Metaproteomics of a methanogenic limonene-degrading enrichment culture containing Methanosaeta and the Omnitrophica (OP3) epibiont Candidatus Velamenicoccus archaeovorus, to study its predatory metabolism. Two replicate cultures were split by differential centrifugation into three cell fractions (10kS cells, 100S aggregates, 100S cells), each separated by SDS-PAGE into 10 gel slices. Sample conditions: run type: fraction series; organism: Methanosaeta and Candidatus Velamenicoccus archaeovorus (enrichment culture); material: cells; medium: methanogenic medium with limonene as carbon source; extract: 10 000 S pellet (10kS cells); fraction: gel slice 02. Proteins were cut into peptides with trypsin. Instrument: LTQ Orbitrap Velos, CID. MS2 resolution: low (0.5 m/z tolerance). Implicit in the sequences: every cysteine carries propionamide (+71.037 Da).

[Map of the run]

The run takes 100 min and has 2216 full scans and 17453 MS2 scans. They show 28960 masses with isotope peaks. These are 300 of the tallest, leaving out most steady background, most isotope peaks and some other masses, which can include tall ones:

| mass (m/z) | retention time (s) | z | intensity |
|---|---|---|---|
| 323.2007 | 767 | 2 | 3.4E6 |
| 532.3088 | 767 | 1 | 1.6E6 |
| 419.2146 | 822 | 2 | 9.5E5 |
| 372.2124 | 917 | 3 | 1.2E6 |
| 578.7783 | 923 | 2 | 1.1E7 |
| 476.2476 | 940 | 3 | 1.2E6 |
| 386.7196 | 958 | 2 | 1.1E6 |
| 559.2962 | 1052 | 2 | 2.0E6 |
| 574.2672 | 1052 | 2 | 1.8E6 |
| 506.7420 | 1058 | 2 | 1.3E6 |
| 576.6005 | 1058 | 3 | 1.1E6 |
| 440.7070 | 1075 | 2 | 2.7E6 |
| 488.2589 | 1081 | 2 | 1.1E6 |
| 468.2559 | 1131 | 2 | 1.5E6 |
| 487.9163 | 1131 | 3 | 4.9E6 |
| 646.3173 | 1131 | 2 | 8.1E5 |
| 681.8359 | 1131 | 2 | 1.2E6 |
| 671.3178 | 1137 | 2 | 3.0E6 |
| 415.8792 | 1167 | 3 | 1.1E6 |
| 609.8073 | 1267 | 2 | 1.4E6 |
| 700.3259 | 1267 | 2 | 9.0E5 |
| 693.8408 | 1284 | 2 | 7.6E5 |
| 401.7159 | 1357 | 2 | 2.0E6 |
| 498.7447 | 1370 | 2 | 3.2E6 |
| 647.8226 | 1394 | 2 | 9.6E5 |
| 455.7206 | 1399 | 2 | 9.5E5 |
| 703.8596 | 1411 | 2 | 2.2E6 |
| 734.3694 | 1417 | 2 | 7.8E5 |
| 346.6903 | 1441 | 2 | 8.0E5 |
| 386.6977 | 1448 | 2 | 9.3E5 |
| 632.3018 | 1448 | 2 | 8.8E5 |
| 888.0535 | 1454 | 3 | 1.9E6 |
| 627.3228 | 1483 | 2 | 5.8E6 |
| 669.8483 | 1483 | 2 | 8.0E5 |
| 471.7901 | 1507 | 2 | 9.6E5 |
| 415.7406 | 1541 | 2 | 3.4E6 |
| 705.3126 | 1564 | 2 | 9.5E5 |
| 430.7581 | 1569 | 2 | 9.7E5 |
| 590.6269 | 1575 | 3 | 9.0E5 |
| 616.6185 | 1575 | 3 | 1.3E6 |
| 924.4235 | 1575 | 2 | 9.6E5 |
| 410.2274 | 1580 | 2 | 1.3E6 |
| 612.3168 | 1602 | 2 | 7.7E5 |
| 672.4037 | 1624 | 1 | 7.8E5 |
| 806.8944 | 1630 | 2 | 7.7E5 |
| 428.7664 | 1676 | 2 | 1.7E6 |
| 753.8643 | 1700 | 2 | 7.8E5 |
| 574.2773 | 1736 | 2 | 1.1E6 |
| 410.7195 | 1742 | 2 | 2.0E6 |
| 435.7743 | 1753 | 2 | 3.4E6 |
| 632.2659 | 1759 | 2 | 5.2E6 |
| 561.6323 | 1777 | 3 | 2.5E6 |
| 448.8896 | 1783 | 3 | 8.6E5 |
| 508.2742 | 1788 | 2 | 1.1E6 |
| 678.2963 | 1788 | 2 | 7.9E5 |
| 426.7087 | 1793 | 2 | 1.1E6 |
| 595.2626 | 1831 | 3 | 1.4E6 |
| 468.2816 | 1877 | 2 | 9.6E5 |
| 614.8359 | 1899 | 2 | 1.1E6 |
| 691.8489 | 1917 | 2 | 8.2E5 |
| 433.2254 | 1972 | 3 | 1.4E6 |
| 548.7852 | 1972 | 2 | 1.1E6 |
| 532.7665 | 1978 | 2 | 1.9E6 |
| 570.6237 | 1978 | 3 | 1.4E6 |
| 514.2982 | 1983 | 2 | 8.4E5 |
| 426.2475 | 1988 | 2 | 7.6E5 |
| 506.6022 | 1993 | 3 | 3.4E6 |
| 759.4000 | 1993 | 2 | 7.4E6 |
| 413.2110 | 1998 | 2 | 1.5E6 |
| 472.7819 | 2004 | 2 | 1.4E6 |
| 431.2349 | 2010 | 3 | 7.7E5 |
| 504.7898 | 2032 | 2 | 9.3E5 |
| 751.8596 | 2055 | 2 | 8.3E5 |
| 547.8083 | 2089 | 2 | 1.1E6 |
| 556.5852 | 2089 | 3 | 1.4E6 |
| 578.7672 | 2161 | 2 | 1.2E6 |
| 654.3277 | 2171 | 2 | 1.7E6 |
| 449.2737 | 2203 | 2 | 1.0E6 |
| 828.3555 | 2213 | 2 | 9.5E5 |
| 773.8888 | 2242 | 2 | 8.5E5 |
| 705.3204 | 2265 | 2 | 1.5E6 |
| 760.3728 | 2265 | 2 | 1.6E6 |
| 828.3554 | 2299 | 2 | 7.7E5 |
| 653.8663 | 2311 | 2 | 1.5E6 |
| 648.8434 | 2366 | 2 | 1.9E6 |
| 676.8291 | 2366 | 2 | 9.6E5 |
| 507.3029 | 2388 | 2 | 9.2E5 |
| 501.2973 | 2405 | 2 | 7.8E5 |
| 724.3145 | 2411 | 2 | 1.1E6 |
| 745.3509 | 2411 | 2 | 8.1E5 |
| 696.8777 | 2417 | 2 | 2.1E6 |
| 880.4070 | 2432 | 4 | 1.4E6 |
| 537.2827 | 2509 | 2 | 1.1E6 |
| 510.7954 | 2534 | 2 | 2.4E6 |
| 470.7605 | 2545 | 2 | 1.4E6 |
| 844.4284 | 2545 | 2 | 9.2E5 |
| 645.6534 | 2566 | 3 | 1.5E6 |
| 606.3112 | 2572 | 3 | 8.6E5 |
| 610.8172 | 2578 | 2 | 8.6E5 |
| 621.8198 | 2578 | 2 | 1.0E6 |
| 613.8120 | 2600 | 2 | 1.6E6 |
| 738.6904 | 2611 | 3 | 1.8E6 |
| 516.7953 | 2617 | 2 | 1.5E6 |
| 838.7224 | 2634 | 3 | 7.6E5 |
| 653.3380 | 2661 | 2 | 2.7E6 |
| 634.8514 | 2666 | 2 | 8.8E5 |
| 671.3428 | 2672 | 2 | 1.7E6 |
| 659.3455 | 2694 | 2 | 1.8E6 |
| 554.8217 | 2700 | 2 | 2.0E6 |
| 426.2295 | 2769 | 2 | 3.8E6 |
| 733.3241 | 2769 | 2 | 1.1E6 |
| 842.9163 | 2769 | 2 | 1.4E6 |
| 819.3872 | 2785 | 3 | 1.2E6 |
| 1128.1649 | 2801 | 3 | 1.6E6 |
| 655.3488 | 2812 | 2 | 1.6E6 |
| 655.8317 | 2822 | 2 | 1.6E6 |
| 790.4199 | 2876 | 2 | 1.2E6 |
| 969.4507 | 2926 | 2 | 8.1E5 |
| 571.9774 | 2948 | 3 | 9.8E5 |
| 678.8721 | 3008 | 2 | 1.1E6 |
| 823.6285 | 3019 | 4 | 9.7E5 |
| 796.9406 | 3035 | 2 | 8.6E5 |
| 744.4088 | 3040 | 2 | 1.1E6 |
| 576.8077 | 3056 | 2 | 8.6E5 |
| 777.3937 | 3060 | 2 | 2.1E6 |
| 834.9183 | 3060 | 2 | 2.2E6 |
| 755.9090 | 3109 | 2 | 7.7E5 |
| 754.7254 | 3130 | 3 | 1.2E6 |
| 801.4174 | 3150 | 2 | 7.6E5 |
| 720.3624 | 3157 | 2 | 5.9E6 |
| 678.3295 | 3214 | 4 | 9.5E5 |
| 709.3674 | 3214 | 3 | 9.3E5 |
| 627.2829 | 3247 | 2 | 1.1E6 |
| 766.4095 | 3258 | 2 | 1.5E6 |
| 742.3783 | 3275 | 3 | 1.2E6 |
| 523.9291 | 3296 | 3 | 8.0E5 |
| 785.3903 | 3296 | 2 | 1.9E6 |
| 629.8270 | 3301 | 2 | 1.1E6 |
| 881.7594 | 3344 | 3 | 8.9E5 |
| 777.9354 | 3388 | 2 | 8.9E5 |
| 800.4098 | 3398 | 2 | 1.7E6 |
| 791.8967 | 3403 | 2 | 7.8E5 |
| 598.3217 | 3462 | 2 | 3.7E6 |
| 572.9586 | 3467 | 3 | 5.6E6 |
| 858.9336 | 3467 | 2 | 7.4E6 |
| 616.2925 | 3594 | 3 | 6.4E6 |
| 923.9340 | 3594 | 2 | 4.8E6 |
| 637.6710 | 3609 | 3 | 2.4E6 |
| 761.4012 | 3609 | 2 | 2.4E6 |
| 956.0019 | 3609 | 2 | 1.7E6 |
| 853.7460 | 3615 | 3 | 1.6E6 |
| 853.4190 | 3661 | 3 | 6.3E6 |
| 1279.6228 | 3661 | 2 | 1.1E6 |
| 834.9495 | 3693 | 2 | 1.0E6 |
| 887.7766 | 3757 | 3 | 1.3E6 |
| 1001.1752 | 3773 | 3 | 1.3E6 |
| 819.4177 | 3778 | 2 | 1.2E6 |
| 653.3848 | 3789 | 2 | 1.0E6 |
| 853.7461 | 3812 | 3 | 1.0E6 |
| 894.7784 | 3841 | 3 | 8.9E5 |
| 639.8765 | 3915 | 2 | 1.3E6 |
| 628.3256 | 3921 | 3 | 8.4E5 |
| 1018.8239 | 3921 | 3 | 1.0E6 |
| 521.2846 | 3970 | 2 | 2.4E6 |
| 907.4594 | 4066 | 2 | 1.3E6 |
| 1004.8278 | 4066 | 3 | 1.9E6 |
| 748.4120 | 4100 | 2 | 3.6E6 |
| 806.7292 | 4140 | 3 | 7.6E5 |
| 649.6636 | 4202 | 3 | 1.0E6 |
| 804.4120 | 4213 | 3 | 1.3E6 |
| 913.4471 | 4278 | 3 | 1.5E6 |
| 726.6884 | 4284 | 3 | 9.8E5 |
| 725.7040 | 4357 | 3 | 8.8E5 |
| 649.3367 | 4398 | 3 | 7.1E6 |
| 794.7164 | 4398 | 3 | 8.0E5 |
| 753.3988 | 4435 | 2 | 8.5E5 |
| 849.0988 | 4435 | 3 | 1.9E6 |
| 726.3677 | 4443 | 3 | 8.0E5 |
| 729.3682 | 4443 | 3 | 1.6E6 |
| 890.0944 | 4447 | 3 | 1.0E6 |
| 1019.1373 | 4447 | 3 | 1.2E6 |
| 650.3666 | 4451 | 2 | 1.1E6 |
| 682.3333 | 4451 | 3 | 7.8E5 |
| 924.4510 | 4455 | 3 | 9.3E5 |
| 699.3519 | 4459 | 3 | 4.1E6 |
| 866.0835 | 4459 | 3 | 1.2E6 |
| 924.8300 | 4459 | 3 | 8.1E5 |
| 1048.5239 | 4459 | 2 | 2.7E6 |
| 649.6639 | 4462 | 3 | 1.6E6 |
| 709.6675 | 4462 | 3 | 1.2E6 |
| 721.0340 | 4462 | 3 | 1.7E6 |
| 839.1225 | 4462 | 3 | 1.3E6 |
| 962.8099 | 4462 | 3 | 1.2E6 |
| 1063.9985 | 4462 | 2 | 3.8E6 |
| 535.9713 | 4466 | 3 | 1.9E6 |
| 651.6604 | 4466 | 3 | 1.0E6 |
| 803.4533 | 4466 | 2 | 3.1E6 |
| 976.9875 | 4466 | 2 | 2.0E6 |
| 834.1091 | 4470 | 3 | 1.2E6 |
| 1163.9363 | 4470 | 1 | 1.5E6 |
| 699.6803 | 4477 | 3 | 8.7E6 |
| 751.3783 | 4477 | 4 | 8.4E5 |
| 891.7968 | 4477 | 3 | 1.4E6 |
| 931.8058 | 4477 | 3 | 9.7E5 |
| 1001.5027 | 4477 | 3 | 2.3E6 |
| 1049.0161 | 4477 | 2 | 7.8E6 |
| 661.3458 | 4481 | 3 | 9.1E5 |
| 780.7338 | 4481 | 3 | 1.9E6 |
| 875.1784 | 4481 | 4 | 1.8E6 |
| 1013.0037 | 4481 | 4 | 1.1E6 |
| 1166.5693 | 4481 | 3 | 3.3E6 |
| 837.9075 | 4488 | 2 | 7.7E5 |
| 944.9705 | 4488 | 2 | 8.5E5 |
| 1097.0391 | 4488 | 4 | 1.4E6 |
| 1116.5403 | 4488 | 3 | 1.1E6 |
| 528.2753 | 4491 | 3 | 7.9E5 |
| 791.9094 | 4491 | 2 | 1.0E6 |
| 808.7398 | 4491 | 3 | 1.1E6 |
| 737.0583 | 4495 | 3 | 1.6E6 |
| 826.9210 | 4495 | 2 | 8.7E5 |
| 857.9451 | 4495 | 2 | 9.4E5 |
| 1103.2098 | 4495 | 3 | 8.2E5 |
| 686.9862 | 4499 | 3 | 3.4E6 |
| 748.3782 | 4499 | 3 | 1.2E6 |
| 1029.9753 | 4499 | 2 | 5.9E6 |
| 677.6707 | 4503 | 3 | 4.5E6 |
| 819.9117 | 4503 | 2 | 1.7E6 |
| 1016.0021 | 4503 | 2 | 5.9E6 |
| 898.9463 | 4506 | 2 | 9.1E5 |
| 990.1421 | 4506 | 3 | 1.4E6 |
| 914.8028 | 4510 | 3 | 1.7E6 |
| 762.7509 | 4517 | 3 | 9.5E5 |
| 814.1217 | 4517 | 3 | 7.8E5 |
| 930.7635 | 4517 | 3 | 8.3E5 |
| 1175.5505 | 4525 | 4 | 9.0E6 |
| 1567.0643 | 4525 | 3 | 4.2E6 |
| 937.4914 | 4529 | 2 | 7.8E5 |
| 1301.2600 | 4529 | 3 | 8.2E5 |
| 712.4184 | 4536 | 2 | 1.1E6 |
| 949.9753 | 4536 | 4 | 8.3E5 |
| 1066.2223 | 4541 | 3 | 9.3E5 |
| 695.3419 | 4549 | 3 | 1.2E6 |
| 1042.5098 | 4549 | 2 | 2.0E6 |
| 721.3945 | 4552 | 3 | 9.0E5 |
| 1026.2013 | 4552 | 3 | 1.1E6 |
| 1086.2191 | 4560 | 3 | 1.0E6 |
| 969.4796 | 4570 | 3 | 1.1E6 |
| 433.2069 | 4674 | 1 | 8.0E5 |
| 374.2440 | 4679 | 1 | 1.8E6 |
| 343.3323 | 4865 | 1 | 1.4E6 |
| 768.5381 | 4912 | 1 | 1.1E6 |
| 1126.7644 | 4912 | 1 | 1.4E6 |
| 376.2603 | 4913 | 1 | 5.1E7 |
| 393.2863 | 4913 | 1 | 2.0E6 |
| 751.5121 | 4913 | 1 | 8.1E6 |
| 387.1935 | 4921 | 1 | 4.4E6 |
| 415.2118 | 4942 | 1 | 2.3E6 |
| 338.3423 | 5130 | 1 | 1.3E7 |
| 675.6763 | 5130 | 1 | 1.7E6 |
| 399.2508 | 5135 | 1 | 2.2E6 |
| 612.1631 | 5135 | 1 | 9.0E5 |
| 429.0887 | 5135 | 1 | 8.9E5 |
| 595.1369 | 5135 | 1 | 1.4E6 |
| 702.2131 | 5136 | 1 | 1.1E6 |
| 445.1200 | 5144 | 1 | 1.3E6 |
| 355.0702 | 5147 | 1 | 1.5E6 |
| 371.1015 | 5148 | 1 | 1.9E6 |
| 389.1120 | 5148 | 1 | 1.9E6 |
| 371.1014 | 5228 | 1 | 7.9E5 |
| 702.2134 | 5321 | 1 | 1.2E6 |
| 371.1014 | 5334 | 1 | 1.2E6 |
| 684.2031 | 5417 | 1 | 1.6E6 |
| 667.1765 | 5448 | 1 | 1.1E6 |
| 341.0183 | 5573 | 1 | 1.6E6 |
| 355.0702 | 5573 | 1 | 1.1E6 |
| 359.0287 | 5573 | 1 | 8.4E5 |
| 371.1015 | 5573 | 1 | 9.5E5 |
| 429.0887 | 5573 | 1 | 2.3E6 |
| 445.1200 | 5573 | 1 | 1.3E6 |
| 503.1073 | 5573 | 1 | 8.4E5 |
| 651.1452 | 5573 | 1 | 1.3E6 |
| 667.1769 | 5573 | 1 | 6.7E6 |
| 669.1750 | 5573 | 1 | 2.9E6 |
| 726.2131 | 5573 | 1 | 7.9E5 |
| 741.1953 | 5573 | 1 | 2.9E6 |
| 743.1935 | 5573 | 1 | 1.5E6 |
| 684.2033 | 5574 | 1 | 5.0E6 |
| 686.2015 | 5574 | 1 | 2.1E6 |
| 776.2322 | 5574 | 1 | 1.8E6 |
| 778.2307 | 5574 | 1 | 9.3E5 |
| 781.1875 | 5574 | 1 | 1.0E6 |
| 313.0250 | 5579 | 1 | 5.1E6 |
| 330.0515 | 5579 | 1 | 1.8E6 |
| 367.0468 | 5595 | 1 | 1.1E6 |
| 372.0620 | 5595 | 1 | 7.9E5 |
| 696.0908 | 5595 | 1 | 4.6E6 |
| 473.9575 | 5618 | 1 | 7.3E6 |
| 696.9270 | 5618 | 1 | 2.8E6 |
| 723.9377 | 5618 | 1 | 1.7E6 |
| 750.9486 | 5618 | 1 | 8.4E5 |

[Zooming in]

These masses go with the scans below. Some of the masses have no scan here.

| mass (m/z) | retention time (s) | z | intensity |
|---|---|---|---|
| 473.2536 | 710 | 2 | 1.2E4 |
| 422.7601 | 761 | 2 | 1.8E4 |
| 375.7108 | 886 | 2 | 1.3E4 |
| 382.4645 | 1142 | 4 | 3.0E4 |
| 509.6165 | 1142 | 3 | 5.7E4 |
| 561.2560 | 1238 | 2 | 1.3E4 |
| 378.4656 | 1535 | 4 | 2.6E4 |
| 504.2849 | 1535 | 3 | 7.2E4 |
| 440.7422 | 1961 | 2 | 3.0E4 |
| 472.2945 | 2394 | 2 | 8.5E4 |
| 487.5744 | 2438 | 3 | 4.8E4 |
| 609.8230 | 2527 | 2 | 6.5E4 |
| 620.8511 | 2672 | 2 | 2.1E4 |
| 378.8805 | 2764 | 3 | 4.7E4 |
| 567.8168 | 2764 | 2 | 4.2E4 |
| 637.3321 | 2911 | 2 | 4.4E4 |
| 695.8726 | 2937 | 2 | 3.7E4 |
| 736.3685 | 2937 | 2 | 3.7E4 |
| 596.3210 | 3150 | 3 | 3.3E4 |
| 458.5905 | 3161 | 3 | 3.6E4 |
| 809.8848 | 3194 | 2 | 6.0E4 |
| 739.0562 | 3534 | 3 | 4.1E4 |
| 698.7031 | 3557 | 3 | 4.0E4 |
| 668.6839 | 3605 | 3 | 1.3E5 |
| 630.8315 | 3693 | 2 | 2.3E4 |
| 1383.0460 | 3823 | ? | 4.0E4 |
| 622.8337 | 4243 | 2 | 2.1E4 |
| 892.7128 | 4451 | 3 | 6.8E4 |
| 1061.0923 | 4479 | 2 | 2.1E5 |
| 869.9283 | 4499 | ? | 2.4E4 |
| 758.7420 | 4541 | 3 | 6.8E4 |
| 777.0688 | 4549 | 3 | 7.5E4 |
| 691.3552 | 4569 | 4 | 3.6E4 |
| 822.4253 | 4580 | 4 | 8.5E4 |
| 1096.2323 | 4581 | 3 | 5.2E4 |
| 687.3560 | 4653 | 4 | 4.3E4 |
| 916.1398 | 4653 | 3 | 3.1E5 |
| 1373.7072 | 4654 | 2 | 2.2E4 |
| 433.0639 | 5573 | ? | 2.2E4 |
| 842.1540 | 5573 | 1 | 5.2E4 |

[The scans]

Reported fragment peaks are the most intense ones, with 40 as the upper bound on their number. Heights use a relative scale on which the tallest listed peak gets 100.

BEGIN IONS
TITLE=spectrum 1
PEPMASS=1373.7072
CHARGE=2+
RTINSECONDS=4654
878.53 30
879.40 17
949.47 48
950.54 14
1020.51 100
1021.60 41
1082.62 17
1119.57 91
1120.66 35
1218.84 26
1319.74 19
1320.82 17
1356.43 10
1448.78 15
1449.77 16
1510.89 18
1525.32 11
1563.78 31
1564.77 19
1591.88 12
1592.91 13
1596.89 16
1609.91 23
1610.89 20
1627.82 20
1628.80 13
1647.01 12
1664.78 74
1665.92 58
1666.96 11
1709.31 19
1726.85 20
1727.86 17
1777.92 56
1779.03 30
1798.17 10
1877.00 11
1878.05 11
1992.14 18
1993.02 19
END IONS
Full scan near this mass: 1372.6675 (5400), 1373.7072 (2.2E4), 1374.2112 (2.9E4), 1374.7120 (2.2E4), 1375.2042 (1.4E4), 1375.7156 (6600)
Peaks accounted for: {"y8": 878.53, "y8 13C": 879.40, "y9": 949.47, "y9 13C": 950.54, "y10": 1020.51, "y10 13C": 1021.60, "b10": 1082.62, "y11": 1119.57, "y11 13C": 1120.66, "y12": 1218.84, "y13": 1319.74, "y13 13C": 1320.82, "y14": 1448.78, "y14 13C": 1449.77, "y15": 1563.78, "y15 13C": 1564.77, "b15-H2O": 1609.91, "b15-H2O 13C": 1610.89, "b15": 1627.82, "b15 13C": 1628.80, "y16": 1664.78, "y16 13C": 1665.92, "b16": 1726.85, "b16 13C": 1727.86, "y17": 1777.92, "y17 13C": 1779.03, "y18": 1877.00, "y18 13C": 1878.05, "y19": 1992.14, "y19 13C": 1993.02}
Possible peptides: {"VTLDNIVDVITDETVVAAGEMITAEK": 0.90}

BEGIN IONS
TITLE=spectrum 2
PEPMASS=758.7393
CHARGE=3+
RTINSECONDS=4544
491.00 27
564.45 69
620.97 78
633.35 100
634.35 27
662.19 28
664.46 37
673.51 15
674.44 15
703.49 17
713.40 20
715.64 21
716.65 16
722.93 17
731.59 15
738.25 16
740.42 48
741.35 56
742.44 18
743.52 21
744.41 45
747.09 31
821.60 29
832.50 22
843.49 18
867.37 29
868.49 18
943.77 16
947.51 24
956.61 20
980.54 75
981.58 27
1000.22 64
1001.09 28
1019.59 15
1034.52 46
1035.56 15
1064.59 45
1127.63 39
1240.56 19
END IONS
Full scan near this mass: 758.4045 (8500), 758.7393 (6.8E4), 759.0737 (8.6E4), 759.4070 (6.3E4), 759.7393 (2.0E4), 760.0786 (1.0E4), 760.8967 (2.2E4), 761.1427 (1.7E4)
Peaks accounted for: {"b10^2+": 491.00, "b11^2+": 564.45, "b12^2+": 620.97, "y5": 633.35, "y5 13C": 634.35, "b13^2+": 664.46, "y6-H2O": 743.52, "y6-NH3": 744.41, "b16^2+": 821.60, "y7": 832.50, "b9": 867.37, "b9 13C": 868.49, "b18^2+": 943.77, "y8": 947.51, "b10": 980.54, "b10 13C": 981.58, "b19^2+": 1000.22, "y9": 1034.52, "y9 13C": 1035.56, "b20^2+": 1064.59, "b11": 1127.63, "b12": 1240.56}
Possible peptides: {"NPAGVSDIIIFISDAQPFIEK": 0.90}

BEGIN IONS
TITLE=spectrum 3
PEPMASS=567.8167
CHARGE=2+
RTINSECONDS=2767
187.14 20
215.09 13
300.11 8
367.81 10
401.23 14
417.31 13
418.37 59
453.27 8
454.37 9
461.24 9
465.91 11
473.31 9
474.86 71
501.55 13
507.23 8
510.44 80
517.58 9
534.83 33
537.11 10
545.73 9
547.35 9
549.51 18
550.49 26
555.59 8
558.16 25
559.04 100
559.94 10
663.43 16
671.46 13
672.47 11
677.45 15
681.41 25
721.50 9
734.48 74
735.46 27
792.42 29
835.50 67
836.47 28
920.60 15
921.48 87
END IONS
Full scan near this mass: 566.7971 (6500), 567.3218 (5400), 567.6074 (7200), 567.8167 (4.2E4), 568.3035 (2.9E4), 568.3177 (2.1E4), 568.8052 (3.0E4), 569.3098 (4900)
Peaks accounted for: {"b2": 187.14, "b3": 300.11, "y6^2+": 367.81, "b4": 401.23, "y3": 417.31, "y7^2+": 418.37, "y8^2+": 474.86, "y9^2+": 510.44, "y4-NH3": 547.35, "parent-H2O^2+": 559.04, "y5": 677.45, "y6": 734.48, "y6 13C": 735.46, "y7": 835.50, "y7 13C": 836.47}
Possible peptides: {"DALTGLFNKR": 0.99}

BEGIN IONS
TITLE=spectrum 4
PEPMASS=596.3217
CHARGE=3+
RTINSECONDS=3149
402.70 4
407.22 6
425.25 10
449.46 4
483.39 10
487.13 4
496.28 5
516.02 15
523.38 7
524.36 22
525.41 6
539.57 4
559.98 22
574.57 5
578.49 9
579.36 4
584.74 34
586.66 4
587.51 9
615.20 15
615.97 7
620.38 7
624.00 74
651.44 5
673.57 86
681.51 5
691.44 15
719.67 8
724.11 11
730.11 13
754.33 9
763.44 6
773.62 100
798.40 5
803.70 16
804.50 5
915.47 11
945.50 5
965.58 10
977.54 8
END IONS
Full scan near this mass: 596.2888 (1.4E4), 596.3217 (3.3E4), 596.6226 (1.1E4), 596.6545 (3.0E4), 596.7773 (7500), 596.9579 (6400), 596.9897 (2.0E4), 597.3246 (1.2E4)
Peaks accounted for: {"y7^2+": 402.70, "b4-NH3": 425.25, "b9-H2O^2+": 483.39, "b5-H2O": 523.38, "y9^2+ or b5-NH3": 524.36, "y10^2+": 559.98, "b11^2+": 584.74, "y5": 620.38, "y11^2+": 624.00, "b6-H2O": 651.44, "y12^2+": 673.57, "y6": 691.44, "y13^2+": 730.11, "y14^2+": 773.62, "y8-H2O": 915.47, "b9-H2O": 965.58}
Possible peptides: {"QISLVQANEIADAMKR": 0.99}

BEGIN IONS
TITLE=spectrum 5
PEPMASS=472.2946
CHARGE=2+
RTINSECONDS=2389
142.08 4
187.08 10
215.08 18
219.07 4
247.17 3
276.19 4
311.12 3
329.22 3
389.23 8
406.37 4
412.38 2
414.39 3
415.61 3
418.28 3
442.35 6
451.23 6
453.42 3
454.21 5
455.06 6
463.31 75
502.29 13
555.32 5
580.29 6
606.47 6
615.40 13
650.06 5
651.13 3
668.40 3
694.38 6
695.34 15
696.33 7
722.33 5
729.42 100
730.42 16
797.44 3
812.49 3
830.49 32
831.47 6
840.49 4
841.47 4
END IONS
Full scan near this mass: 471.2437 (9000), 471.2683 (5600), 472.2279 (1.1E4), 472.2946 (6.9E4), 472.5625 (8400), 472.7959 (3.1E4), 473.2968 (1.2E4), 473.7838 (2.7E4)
Peaks accounted for: {"a2": 187.08, "b2": 215.08, "y2": 276.19, "b3-H2O": 311.12, "b3": 329.22, "y3": 389.23, "b4": 442.35, "parent-H2O^2+": 463.31, "y4": 502.29, "b5": 555.32, "y5": 615.40, "b6": 668.40, "y6": 729.42, "y6 13C": 730.42, "b7": 797.44, "y7-H2O": 812.49, "y7": 830.49, "y7 13C": 831.47}
Possible peptides: {"ITNLLLEK": 0.99}

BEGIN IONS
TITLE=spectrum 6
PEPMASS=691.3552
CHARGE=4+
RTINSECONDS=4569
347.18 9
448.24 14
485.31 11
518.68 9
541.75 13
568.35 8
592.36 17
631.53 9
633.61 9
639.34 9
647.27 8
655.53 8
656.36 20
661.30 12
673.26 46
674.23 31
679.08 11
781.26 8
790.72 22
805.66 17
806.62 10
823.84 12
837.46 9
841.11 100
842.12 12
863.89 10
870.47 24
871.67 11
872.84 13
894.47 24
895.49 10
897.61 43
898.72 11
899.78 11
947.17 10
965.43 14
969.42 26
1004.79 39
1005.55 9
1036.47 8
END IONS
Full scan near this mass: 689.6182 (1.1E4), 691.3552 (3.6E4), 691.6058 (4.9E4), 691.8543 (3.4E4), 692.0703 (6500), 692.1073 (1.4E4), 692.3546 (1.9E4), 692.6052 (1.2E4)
Against scan 1, this peptide measures about 15.99 Da heavier. Shifted by that mass: scan 1's y8 to 894.47, y9 to 965.43, y10 to 1036.47.
Peaks accounted for: {"y3": 347.18, "y4": 448.24, "y11^2+": 568.35, "b6-NH3": 639.34, "b6": 656.36, "y15^2+": 790.72, "b15-H2O^2+": 805.66, "y7": 837.46, "y16^2+": 841.11, "b16^2+": 863.89, "b8": 870.47, "y8": 894.47, "y8 13C": 895.49, "y17^2+": 897.61, "b17^2+": 899.78, "y18^2+": 947.17, "y9": 965.43, "b9": 969.42, "y19^2+": 1004.79, "y10": 1036.47}
Possible peptides: {"VTLDNIVDVITDETVVAAGEM(ox)ITAEK": 0.99}

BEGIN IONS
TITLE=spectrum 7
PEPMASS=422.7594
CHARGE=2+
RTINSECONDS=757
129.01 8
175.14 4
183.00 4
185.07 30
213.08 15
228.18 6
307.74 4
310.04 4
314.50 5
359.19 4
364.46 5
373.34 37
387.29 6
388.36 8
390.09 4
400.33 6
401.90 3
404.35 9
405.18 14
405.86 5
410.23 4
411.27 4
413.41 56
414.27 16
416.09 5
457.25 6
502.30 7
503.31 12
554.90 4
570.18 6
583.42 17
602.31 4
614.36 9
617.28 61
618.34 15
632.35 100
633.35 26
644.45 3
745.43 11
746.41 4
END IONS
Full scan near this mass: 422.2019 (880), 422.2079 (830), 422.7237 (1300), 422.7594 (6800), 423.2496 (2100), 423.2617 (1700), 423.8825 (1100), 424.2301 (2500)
Peaks accounted for: {"y1-H2O": 129.01, "a2": 185.07, "b2": 213.08, "y6^2+": 373.34, "y3": 388.36, "parent-H2O^2+": 413.41, "b4": 457.25, "y4": 503.31, "b5": 570.18, "y5-H2O": 614.36, "y5": 632.35, "y5 13C": 633.35, "y6": 745.43, "y6 13C": 746.41}
Possible peptides: {"VIEDIKK": 0.90, "VLEDIKK": 0.05}

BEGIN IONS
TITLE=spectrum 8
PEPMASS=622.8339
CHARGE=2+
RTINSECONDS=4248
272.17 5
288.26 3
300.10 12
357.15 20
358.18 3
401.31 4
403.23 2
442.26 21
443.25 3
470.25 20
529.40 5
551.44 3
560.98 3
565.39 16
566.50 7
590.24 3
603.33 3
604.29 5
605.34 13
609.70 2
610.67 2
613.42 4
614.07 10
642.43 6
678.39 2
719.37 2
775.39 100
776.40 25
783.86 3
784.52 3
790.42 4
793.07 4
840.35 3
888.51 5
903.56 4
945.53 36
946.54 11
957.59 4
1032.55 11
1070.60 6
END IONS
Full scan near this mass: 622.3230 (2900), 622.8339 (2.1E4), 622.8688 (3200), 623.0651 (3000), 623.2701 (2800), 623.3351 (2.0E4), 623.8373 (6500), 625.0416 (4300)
Peaks accounted for: {"b2": 300.10, "b3": 357.15, "b3 13C": 358.18, "y3": 403.23, "a4": 442.26, "b4": 470.25, "b9^2+": 565.39, "parent-H2O^2+": 614.07, "y5": 678.39, "y6": 775.39, "y6 13C": 776.40, "y7": 888.51, "y8": 945.53, "y8 13C": 946.54}
Possible peptides: {"LWGLPFQMRP": 0.99}

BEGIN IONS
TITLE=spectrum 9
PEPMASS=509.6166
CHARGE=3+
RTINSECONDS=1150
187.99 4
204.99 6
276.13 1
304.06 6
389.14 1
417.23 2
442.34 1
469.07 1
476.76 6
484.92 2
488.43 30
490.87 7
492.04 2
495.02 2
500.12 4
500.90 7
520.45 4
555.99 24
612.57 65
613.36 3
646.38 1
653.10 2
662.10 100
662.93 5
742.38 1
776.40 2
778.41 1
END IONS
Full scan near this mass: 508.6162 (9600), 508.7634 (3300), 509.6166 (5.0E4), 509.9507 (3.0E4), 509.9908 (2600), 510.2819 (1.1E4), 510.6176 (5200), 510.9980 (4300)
Peaks accounted for: {"b2": 204.99, "b3": 304.06, "b4": 417.23, "b5": 488.43, "y14^3+": 490.87, "b11-H2O^2+": 500.90, "y10^2+": 520.45, "y11^2+": 555.99, "y12^2+": 612.57, "y13-H2O^2+": 653.10, "y13^2+": 662.10}
Possible peptides: {"GM(ox)VLAATGSITPHKK": 0.90}

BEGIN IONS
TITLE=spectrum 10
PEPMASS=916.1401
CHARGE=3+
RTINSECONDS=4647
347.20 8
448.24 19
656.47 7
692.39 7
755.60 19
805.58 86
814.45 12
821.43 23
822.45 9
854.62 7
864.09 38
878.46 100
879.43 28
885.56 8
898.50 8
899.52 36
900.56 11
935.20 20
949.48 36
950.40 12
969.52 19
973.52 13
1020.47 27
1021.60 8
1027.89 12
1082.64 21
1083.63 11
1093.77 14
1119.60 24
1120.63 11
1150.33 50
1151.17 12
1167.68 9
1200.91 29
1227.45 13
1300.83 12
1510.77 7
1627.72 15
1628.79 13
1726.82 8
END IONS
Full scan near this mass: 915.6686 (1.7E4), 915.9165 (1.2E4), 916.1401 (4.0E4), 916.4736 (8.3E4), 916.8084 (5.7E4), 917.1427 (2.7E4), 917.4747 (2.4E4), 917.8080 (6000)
The same neutral mass as scan 1, at another charge and at about the same time. Shared peaks include scan 1's b10, b15, b16, y8, y9, y10 and y11.
Peaks accounted for: {"y3": 347.20, "y4": 448.24, "b6": 656.47, "y6": 692.39, "b15-H2O^2+": 805.58, "b15^2+": 814.45, "y7": 821.43, "y7 13C": 822.45, "b16^2+": 864.09, "y8": 878.46, "y8 13C": 879.43, "b17^2+": 899.52, "b18^2+": 935.20, "y9": 949.48, "y9 13C": 950.40, "b9": 969.52, "y10": 1020.47, "y10 13C": 1021.60, "b20^2+": 1027.89, "b10": 1082.64, "b10 13C": 1083.63, "b21^2+ or y21-H2O^2+": 1093.77, "y11": 1119.60, "y11 13C": 1120.63, "b22^2+": 1150.33, "b23^2+": 1200.91, "b25^2+": 1300.83, "b14-H2O": 1510.77, "b15": 1627.72, "b15 13C": 1628.79, "b16": 1726.82}
Possible peptides: {"VTLDNIVDVITDETVVAAGEMITAEK": 0.90}

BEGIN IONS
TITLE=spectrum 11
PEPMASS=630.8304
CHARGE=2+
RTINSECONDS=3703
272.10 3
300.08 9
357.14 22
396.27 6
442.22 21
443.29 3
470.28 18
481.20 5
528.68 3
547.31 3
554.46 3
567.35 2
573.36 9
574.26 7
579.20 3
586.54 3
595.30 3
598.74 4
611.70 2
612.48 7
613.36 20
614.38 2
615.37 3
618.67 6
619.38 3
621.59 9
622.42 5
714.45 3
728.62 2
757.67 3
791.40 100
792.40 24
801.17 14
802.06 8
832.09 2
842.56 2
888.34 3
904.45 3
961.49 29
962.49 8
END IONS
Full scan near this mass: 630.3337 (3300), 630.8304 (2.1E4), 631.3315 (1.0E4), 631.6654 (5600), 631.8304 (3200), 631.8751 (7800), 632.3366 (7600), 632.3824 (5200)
Relative to scan 8, this peptide measures about 15.99 Da heavier. Shared peaks include that scan's b2, b3 and b4. Moved by the same mass, divided by the ion's charge: that scan's b9^2+ to 573.36, y6 to 791.40, y7 to 904.45, y8 to 961.49.
Peaks accounted for: {"b2": 300.08, "b3": 357.14, "y6^2+": 396.27, "a4": 442.22, "b4": 470.28, "y8^2+": 481.20, "y4": 547.31, "b5": 567.35, "b9^2+": 573.36, "parent-H2O^2+": 621.59, "b6": 714.45, "y6": 791.40, "y6 13C": 792.40, "b7": 842.56, "y7": 904.45, "y8": 961.49, "y8 13C": 962.49}
Possible peptides: {"LWGLPFQM(ox)RP": 0.99}

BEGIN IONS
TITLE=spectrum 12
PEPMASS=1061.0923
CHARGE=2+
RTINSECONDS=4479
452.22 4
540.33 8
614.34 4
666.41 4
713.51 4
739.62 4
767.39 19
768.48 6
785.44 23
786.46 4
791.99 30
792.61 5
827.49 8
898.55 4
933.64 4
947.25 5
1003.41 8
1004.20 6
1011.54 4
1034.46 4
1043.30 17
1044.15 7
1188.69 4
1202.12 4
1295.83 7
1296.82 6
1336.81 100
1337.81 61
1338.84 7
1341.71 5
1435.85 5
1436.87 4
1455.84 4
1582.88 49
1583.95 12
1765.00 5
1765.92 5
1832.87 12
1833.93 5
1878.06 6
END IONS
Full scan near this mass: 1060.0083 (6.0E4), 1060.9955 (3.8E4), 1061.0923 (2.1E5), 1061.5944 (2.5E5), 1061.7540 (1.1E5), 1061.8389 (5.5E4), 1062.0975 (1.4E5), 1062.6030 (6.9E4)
Peaks accounted for: {"b5-H2O": 452.22, "y6": 614.34, "y7": 713.51, "b8-H2O": 767.39, "b8-H2O 13C": 768.48, "b8": 785.44, "b8 13C": 786.46, "y9": 898.55, "y10": 1011.54, "y13": 1336.81, "y14": 1435.85, "y14 13C": 1436.87, "b18": 1765.00, "b18 13C": 1765.92, "b19": 1878.06}
Possible peptides: {"GIIEGDTVPLDLNAVSGILPK": 0.98}

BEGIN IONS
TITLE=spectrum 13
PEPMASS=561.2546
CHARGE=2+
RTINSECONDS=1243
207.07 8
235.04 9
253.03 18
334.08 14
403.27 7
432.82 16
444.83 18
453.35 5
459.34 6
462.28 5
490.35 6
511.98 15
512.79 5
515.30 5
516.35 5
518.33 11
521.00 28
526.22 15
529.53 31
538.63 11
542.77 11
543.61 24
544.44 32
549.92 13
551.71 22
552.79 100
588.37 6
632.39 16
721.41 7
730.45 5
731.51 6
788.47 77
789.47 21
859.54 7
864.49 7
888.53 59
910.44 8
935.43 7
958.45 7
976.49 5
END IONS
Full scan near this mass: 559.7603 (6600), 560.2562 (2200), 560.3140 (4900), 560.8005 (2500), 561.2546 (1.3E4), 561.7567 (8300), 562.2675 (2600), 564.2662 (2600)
Peaks accounted for: {"b2": 334.08, "y4": 403.27, "a4": 462.28, "b4": 490.35, "y5": 518.33, "y6": 632.39, "y7": 731.51, "y8": 788.47, "y8 13C": 789.47, "y9": 935.43, "b9-NH3": 958.45}
Possible peptides: {"WM(ox)GVNN(deam)GQAK": 0.90, "WM(ox)GVN(deam)NGQAK": 0.05}

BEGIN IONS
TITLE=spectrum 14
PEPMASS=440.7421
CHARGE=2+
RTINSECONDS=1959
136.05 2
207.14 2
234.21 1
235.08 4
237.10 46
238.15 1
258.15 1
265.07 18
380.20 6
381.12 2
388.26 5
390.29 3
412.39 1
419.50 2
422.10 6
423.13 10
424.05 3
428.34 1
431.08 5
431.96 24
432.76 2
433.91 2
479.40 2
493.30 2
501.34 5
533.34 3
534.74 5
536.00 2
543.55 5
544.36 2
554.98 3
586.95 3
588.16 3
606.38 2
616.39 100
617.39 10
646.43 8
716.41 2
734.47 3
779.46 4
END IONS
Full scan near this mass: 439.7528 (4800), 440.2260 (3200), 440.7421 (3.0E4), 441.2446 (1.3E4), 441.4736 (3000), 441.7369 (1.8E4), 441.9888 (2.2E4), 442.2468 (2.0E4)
Peaks accounted for: {"a2": 237.10, "b2": 265.07, "b3": 380.20, "b3 13C": 381.12, "y3": 388.26, "y6^2+": 390.29, "parent-H2O^2+": 431.96, "b4": 493.30, "y4": 501.34, "b5": 606.38, "y5": 616.39, "y5 13C": 617.39, "b6-H2O": 716.41, "b6": 734.47, "y6": 779.46}
Possible peptides: {"TYDLLQK": 0.99}

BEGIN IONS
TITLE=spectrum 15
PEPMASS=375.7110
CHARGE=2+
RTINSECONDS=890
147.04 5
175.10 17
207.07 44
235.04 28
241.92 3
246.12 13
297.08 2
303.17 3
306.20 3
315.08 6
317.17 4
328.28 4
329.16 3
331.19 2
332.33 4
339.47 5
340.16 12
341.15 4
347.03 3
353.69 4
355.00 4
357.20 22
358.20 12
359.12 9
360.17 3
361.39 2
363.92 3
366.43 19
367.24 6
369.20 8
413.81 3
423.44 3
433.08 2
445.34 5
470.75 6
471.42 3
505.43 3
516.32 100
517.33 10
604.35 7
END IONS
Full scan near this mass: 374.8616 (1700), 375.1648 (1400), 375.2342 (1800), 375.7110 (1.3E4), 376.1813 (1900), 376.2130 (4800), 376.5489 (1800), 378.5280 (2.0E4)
Peaks accounted for: {"y1": 147.04, "a2": 207.07, "b2": 235.04, "y2": 246.12, "b3": 306.20, "y3": 317.17, "parent-H2O^2+": 366.43, "y4": 445.34, "y5": 516.32, "y5 13C": 517.33, "b6": 604.35}
Possible peptides: {"SFAQAVK": 0.99}

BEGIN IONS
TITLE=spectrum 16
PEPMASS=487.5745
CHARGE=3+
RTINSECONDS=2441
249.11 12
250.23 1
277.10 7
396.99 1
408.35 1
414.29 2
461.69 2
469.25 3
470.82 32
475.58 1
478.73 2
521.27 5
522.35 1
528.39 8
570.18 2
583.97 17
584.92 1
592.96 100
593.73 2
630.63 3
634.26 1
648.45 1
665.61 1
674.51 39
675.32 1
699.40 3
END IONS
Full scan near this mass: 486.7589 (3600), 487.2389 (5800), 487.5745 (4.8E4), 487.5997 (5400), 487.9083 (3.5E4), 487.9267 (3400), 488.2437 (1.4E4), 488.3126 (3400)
Peaks accounted for: {"a2": 249.11, "b2": 277.10, "y3": 469.25, "y7^2+": 470.82, "b4": 521.27, "b4 13C": 522.35, "y8^2+": 528.39, "y4": 570.18, "y9-H2O^2+": 583.97, "y9^2+": 592.96, "b5": 634.26, "y10^2+": 674.51, "y5": 699.40}
Possible peptides: {"LYEDLKETYMR": 0.99}

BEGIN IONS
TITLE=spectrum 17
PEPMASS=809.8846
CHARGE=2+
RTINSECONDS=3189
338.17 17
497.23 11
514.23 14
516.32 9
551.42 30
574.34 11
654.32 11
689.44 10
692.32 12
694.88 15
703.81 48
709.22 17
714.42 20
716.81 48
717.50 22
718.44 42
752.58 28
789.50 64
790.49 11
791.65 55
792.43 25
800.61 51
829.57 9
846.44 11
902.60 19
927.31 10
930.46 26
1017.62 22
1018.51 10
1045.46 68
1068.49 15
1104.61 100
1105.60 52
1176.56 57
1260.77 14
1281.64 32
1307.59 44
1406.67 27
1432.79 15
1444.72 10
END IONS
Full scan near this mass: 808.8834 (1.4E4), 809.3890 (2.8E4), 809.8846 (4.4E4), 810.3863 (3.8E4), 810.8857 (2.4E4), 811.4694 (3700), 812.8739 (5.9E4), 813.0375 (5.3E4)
Peaks accounted for: {"y2": 338.17, "y8-H2O^2+": 514.23, "y4": 551.42, "b5": 574.34, "y10^2+": 654.32, "b6": 689.44, "y11-H2O^2+": 694.88, "y11^2+": 703.81, "y5": 714.42, "parent-H2O^2+": 800.61, "y7": 930.46, "y8": 1045.46, "b9": 1068.49, "y9": 1176.56, "b11": 1281.64, "y10": 1307.59, "y11": 1406.67, "b12": 1444.72}
Possible peptides: {"VIVMMDDTYNVYR": 0.99}

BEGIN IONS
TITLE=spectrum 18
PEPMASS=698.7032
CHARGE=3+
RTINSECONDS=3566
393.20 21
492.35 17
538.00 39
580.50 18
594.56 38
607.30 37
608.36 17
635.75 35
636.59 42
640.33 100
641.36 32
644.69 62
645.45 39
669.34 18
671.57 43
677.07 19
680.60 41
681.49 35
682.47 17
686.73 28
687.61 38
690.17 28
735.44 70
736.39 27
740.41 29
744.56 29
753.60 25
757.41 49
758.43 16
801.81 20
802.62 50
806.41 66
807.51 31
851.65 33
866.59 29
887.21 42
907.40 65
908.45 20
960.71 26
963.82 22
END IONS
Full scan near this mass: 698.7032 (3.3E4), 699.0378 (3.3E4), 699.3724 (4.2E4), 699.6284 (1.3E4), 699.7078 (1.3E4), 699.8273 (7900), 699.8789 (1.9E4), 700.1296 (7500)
Peaks accounted for: {"y3": 393.20, "y4": 492.35, "b11^2+": 538.00, "b12^2+": 594.56, "y5": 607.30, "y5 13C": 608.36, "b13^2+": 644.69, "b14^2+": 680.60, "b7": 690.17, "y6": 735.44, "y6 13C": 736.39, "b15^2+": 744.56, "b16^2+": 801.81, "y7": 806.41, "y7 13C": 807.51, "b17^2+": 851.65, "b18^2+": 887.21, "y8": 907.40, "y8 13C": 908.45, "b19^2+": 960.71, "y18^2+": 963.82}
Possible peptides: {"APLEAAHLGVDLTAQDVAFR": 0.99}

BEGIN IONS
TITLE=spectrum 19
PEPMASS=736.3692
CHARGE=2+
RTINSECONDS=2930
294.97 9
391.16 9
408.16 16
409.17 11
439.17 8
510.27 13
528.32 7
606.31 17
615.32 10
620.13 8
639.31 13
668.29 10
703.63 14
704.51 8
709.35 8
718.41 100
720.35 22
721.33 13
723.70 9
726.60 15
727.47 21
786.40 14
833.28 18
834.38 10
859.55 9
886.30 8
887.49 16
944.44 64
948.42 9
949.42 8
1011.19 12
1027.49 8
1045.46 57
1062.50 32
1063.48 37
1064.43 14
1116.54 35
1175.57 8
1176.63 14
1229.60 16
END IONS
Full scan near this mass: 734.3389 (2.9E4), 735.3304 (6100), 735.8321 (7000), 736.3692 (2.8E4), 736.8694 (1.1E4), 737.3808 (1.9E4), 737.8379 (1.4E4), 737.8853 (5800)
Peaks accounted for: {"y3": 439.17, "b5-H2O": 510.27, "b5": 528.32, "y11-H2O^2+": 606.31, "y11^2+": 615.32, "y5": 639.31, "b7-H2O": 668.29, "parent-H2O^2+": 727.47, "y6": 786.40, "b9-H2O": 886.30, "y7": 887.49, "y8": 944.44, "y9-H2O": 1027.49, "y9": 1045.46, "y10": 1116.54, "y11": 1229.60}
Possible peptides: {"EILATGTFAEYEK": 0.99}

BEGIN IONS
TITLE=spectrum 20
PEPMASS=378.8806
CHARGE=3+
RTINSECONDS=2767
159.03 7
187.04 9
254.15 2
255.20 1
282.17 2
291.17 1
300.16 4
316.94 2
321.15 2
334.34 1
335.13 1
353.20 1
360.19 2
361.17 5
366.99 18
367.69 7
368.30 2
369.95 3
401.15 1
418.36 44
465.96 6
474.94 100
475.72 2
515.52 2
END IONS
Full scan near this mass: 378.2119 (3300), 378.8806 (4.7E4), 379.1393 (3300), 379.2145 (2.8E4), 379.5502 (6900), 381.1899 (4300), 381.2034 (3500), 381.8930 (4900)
The same neutral mass as scan 3, at another charge and at about the same time. Shared peaks include that scan's b2, b3, y6^2+, y7^2+ and y8^2+.
Peaks accounted for: {"a2": 159.03, "b2": 187.04, "b3": 300.16, "y6^2+": 367.69, "y7^2+": 418.36, "y8-H2O^2+": 465.96, "y8^2+": 474.94}
Possible peptides: {"DALTGLFNKR": 0.90}

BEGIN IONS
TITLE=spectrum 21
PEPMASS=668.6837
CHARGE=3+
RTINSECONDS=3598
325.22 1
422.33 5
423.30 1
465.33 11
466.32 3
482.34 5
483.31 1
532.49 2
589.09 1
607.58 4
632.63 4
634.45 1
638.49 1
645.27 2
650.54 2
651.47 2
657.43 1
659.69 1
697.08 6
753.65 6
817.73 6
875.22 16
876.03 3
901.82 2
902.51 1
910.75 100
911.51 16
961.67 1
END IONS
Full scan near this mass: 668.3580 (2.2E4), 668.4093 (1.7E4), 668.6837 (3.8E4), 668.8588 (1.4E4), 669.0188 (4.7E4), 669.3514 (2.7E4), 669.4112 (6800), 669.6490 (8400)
Peaks accounted for: {"y11^3+": 465.33, "b5-NH3": 482.34, "b5-NH3 13C": 483.31, "y8^2+": 532.49, "y15^3+": 607.58, "y10^2+": 632.63, "y5": 650.54, "y11^2+": 697.08, "y12^2+": 753.65, "y13^2+": 817.73, "y14^2+": 875.22, "y15^2+": 910.75}
Possible peptides: {"AIADQLESIRQENFELK": 0.99}

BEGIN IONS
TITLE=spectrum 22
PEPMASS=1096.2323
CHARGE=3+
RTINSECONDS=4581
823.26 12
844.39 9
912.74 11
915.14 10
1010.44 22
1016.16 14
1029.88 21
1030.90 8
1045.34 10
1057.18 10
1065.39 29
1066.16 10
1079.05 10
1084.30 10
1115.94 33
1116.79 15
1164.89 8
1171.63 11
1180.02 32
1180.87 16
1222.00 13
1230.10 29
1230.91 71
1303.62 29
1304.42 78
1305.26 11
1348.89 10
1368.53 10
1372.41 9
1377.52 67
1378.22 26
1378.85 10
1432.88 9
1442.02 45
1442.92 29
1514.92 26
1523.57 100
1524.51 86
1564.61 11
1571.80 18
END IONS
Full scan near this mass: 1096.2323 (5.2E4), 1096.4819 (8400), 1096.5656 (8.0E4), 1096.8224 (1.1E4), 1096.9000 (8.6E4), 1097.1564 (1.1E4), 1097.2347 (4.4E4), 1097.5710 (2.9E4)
Peaks accounted for: {"y16^2+": 823.26, "y9": 844.39, "y18^2+": 915.14, "y28^3+": 1016.16, "y20^2+": 1029.88, "y21^2+": 1065.39, "y22^2+": 1115.94, "y23^2+": 1180.02, "y24^2+": 1230.10, "y25^2+": 1303.62, "y26^2+": 1377.52, "y27-H2O^2+": 1432.88, "y27^2+": 1442.02, "y28^2+": 1523.57, "b13": 1571.80}
Possible peptides: {"LQYEFFTQTATQLADSVEKIEQAVGTGLAK": 0.90}

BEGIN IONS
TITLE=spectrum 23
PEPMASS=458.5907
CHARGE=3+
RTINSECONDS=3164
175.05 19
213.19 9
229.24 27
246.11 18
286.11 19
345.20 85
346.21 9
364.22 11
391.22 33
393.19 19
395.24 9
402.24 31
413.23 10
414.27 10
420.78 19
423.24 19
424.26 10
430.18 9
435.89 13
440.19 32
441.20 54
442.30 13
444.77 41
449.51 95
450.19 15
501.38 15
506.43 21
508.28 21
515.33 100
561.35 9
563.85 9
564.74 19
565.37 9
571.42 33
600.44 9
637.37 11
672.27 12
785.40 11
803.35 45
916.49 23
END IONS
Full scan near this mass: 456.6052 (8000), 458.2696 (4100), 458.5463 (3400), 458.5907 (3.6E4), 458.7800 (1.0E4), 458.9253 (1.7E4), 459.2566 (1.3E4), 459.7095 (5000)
Peaks accounted for: {"y1": 175.05, "y2": 246.11, "y3": 345.20, "b7-H2O^2+": 393.19, "b7^2+": 402.24, "y8-H2O^2+": 435.89, "y4-H2O": 440.19, "y8^2+": 444.77, "b8-NH3^2+ or b8-H2O^2+": 450.19, "b9-H2O^2+": 506.43, "b9^2+": 515.33, "b10^2+": 564.74, "y5": 571.42, "b11^2+": 600.44, "b6": 672.27, "b7": 803.35, "b8": 916.49}
Possible peptides: {"TLRDDAMLLVAR": 0.99}

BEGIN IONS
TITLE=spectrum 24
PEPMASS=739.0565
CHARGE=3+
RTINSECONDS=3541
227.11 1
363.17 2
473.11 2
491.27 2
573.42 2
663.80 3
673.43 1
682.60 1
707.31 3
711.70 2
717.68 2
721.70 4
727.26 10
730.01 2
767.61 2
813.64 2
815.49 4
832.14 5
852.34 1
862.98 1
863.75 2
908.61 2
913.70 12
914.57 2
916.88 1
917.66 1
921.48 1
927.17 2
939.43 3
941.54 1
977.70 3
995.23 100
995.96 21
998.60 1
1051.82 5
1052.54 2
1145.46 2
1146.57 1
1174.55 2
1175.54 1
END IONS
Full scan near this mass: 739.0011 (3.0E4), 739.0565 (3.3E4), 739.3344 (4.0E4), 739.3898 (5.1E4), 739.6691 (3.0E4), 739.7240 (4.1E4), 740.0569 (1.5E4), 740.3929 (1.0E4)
Peaks accounted for: {"y17^3+": 663.80, "y8": 815.49, "y15^2+": 832.14, "y16^2+": 913.70, "y17^2+": 995.23, "y18^2+": 1051.82}
Possible peptides: {"IIYYEEYIVVDPGDTGLKK": 0.90}

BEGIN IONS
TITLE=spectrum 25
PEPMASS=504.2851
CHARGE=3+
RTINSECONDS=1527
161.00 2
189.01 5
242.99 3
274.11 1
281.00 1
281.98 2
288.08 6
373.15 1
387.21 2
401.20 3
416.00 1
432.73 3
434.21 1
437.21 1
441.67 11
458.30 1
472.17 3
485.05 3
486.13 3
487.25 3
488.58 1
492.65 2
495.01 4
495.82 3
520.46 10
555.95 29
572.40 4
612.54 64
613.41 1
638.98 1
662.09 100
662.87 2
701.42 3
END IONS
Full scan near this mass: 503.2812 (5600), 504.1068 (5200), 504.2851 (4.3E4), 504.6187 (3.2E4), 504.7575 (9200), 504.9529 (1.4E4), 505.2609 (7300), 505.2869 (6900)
Compared with scan 9, the neutral mass is about 15.99 Da lighter. Recurring here: scan 9's y10^2+, y11^2+, y12^2+ and y13^2+. Moved by the same mass: scan 9's b2 to 189.01, b3 to 288.08, b4 to 401.20, b5 to 472.17.
Peaks accounted for: {"a2": 161.00, "b2": 189.01, "b3": 288.08, "b4": 401.20, "y13^3+": 441.67, "b5": 472.17, "y10^2+": 520.46, "y11^2+": 555.95, "y12^2+": 612.54, "y13^2+": 662.09, "b8": 701.42}
Possible peptides: {"GMVLAATGSITPHKK": 0.99}

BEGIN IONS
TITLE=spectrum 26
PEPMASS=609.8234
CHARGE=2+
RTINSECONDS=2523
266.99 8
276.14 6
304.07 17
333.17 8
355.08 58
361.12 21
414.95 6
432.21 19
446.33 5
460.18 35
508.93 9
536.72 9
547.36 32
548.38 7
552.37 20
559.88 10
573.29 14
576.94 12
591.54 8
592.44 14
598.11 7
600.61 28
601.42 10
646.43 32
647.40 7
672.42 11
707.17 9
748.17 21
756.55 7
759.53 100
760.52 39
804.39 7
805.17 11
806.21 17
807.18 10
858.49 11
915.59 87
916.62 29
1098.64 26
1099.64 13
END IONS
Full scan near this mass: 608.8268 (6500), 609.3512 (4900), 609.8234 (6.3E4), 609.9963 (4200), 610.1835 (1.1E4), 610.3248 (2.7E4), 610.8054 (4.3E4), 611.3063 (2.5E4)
Peaks accounted for: {"b2": 304.07, "b3": 361.12, "a4": 432.21, "y4": 446.33, "b4": 460.18, "y5": 547.36, "y5 13C": 548.38, "b5": 573.29, "y6": 646.43, "y6 13C": 647.40, "b6": 672.42, "y7": 759.53, "y7 13C": 760.52, "y8": 858.49, "y9": 915.59, "y9 13C": 916.62}
Possible peptides: {"CEGVLVTLGEK": 0.99}

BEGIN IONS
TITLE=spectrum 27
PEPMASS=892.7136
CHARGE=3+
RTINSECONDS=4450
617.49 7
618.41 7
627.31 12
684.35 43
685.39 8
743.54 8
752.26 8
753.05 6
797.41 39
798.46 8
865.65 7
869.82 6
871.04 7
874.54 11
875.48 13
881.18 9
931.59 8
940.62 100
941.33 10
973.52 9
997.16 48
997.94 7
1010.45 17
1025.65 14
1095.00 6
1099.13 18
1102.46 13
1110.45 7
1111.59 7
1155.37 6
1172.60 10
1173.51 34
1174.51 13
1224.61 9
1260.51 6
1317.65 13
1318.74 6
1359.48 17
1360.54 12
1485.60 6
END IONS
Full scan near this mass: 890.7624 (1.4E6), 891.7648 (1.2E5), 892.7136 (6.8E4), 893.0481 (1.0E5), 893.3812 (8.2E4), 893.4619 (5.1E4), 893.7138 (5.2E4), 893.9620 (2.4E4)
Peaks accounted for: {"y5": 627.31, "y6": 684.35, "y6 13C": 685.39, "b13^2+ or y13^2+": 752.26, "y7": 797.41, "y7 13C": 798.46, "b16-H2O^2+": 931.59, "b16^2+": 940.62, "b8": 973.52, "b17^2+": 997.16, "y9": 1010.45, "b18^2+": 1025.65, "b19^2+": 1099.13, "b9": 1102.46, "b10-H2O": 1155.37, "b20^2+": 1172.60, "b10 or y10": 1173.51, "y11": 1260.51, "y12": 1317.65, "y12 13C": 1318.74, "b11": 1359.48, "b11 13C": 1360.54, "b13-H2O": 1485.60}
Possible peptides: {"VM(ox)ADDFDYEAWGSYNVIGFM(ox)ADK": 0.90}

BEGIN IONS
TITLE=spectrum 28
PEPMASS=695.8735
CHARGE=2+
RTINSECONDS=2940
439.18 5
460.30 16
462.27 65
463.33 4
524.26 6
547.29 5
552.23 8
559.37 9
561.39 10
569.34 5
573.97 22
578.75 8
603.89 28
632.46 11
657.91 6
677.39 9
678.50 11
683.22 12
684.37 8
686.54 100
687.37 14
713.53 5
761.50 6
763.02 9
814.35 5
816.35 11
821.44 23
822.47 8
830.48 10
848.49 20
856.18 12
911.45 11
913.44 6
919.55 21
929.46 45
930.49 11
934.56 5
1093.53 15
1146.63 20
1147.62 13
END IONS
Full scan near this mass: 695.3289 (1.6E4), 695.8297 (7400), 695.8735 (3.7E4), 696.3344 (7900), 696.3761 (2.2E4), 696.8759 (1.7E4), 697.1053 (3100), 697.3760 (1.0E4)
Peaks accounted for: {"y9^2+": 460.30, "y4": 462.27, "y4 13C": 463.33, "y10^2+": 547.29, "y5": 561.39, "y11^2+": 603.89, "y6": 632.46, "parent-H2O^2+": 686.54, "y7": 761.50, "b8": 830.48, "y8": 848.49, "b9-H2O": 911.45, "y9": 919.55, "b9": 929.46, "b9 13C": 930.49, "y10": 1093.53}
Possible peptides: {"IALCASEAVPFAK": 0.99}

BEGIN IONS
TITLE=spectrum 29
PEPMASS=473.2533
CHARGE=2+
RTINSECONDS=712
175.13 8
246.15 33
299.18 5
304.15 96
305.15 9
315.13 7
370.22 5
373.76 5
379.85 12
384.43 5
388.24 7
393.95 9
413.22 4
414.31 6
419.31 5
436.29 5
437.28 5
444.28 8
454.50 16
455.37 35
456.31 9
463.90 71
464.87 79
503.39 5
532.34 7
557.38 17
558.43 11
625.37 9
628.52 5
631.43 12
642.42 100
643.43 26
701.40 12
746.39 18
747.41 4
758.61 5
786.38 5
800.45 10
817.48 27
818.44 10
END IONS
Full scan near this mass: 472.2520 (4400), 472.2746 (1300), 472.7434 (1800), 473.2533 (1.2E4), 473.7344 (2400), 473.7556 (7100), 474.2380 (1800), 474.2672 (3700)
Peaks accounted for: {"y1": 175.13, "y2": 304.15, "b3": 315.13, "y6^2+": 373.76, "b4": 414.31, "y3": 419.31, "parent-H2O^2+": 463.90, "y4": 532.34, "b6-NH3": 625.37, "y5": 631.43, "b6": 642.42, "b6 13C": 643.43, "y6": 746.39, "y6 13C": 747.41, "y7-NH3": 800.45, "y7": 817.48, "y7 13C": 818.44}
Possible peptides: {"KADVIDER": 0.99}

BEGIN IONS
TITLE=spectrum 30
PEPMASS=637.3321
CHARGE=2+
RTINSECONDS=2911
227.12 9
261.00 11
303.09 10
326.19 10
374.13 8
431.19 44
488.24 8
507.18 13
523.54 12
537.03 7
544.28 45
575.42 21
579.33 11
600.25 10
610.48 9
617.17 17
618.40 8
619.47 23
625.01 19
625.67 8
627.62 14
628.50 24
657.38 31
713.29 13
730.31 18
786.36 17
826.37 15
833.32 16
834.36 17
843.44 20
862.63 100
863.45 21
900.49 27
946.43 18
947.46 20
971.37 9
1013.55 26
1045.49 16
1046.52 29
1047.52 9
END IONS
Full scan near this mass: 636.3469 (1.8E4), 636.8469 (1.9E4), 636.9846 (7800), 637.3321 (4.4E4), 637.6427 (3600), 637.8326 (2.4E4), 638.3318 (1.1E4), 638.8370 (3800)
Peaks accounted for: {"b2": 261.00, "y2": 303.09, "b3": 374.13, "y3": 431.19, "b4": 488.24, "y8^2+": 507.18, "y4": 544.28, "b5-NH3": 600.25, "b5": 617.17, "parent-H2O^2+": 628.50, "y5": 657.38, "b6-NH3": 713.29, "b6": 730.31, "y6": 786.36, "b7-NH3": 826.37, "b7": 843.44, "y7": 900.49, "b8": 971.37, "y8": 1013.55}
Possible peptides: {"MELNEIIQQR": 0.99}

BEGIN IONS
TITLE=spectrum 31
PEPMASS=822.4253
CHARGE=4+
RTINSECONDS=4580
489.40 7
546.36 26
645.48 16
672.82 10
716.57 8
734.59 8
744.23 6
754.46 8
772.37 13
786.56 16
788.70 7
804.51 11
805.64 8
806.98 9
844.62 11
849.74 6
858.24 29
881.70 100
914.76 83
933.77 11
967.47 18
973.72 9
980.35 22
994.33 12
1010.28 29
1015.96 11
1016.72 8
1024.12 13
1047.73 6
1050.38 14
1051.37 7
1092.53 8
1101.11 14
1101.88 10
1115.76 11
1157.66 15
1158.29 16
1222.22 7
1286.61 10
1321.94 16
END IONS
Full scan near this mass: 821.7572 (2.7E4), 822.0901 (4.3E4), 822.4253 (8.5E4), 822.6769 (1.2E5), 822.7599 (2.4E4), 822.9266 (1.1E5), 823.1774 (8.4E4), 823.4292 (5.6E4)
Same neutral mass as scan 22, in a different charge state and at about the same time. Shared peaks include that scan's y9, y22^2+ and y28^3+.
Peaks accounted for: {"y5": 489.40, "y6": 546.36, "y7": 645.48, "y8": 716.57, "y22^3+": 744.23, "y9": 844.62, "y17-H2O^2+": 849.74, "b23^3+": 881.70, "y10": 973.72, "y28^3+": 1015.96, "b19^2+": 1101.11, "y22^2+": 1115.76, "b20^2+": 1157.66, "b21^2+": 1222.22, "b22^2+": 1286.61, "b23^2+": 1321.94}
Possible peptides: {"LQYEFFTQTATQLADSVEKIEQAVGTGLAK": 0.90}

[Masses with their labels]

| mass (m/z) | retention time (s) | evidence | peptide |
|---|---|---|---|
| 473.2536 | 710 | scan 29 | KADVIDER |
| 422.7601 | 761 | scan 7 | VIEDIKK |
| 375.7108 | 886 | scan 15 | SFAQAVK |
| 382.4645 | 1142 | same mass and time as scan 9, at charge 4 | GM(ox)VLAATGSITPHKK |
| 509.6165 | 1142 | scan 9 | GM(ox)VLAATGSITPHKK |
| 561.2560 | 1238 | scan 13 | WM(ox)GVNN(deam)GQAK (site uncertain) |
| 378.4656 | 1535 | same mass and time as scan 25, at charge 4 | GMVLAATGSITPHKK |
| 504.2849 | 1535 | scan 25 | GMVLAATGSITPHKK |
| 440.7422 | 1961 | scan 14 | TYDLLQK |
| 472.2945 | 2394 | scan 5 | ITNLLLEK |
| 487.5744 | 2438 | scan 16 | LYEDLKETYMR |
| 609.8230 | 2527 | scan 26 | CEGVLVTLGEK |
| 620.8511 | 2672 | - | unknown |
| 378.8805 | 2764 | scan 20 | DALTGLFNKR |
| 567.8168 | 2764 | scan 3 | DALTGLFNKR |
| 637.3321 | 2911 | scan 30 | MELNEIIQQR |
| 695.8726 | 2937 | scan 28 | IALCASEAVPFAK |
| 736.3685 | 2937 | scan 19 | EILATGTFAEYEK |
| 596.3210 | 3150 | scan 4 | QISLVQANEIADAMKR |
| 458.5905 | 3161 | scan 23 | TLRDDAMLLVAR |
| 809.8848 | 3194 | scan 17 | VIVMMDDTYNVYR |
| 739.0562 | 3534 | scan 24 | IIYYEEYIVVDPGDTGLKK |
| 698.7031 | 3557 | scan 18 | APLEAAHLGVDLTAQDVAFR |
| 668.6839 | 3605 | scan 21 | AIADQLESIRQENFELK |
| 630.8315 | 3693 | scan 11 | LWGLPFQM(ox)RP |
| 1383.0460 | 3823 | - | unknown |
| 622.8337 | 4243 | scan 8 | LWGLPFQMRP |
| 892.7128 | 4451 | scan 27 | VM(ox)ADDFDYEAWGSYNVIGFM(ox)ADK |
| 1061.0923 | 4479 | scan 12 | GIIEGDTVPLDLNAVSGILPK |
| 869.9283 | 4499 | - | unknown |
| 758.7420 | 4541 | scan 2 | NPAGVSDIIIFISDAQPFIEK |
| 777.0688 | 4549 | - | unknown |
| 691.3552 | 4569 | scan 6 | VTLDNIVDVITDETVVAAGEM(ox)ITAEK |
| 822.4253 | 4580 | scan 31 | LQYEFFTQTATQLADSVEKIEQAVGTGLAK |
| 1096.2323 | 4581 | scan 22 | LQYEFFTQTATQLADSVEKIEQAVGTGLAK |
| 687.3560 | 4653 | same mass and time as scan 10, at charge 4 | VTLDNIVDVITDETVVAAGEMITAEK |
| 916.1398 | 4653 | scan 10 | VTLDNIVDVITDETVVAAGEMITAEK |
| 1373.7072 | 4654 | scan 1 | VTLDNIVDVITDETVVAAGEMITAEK |
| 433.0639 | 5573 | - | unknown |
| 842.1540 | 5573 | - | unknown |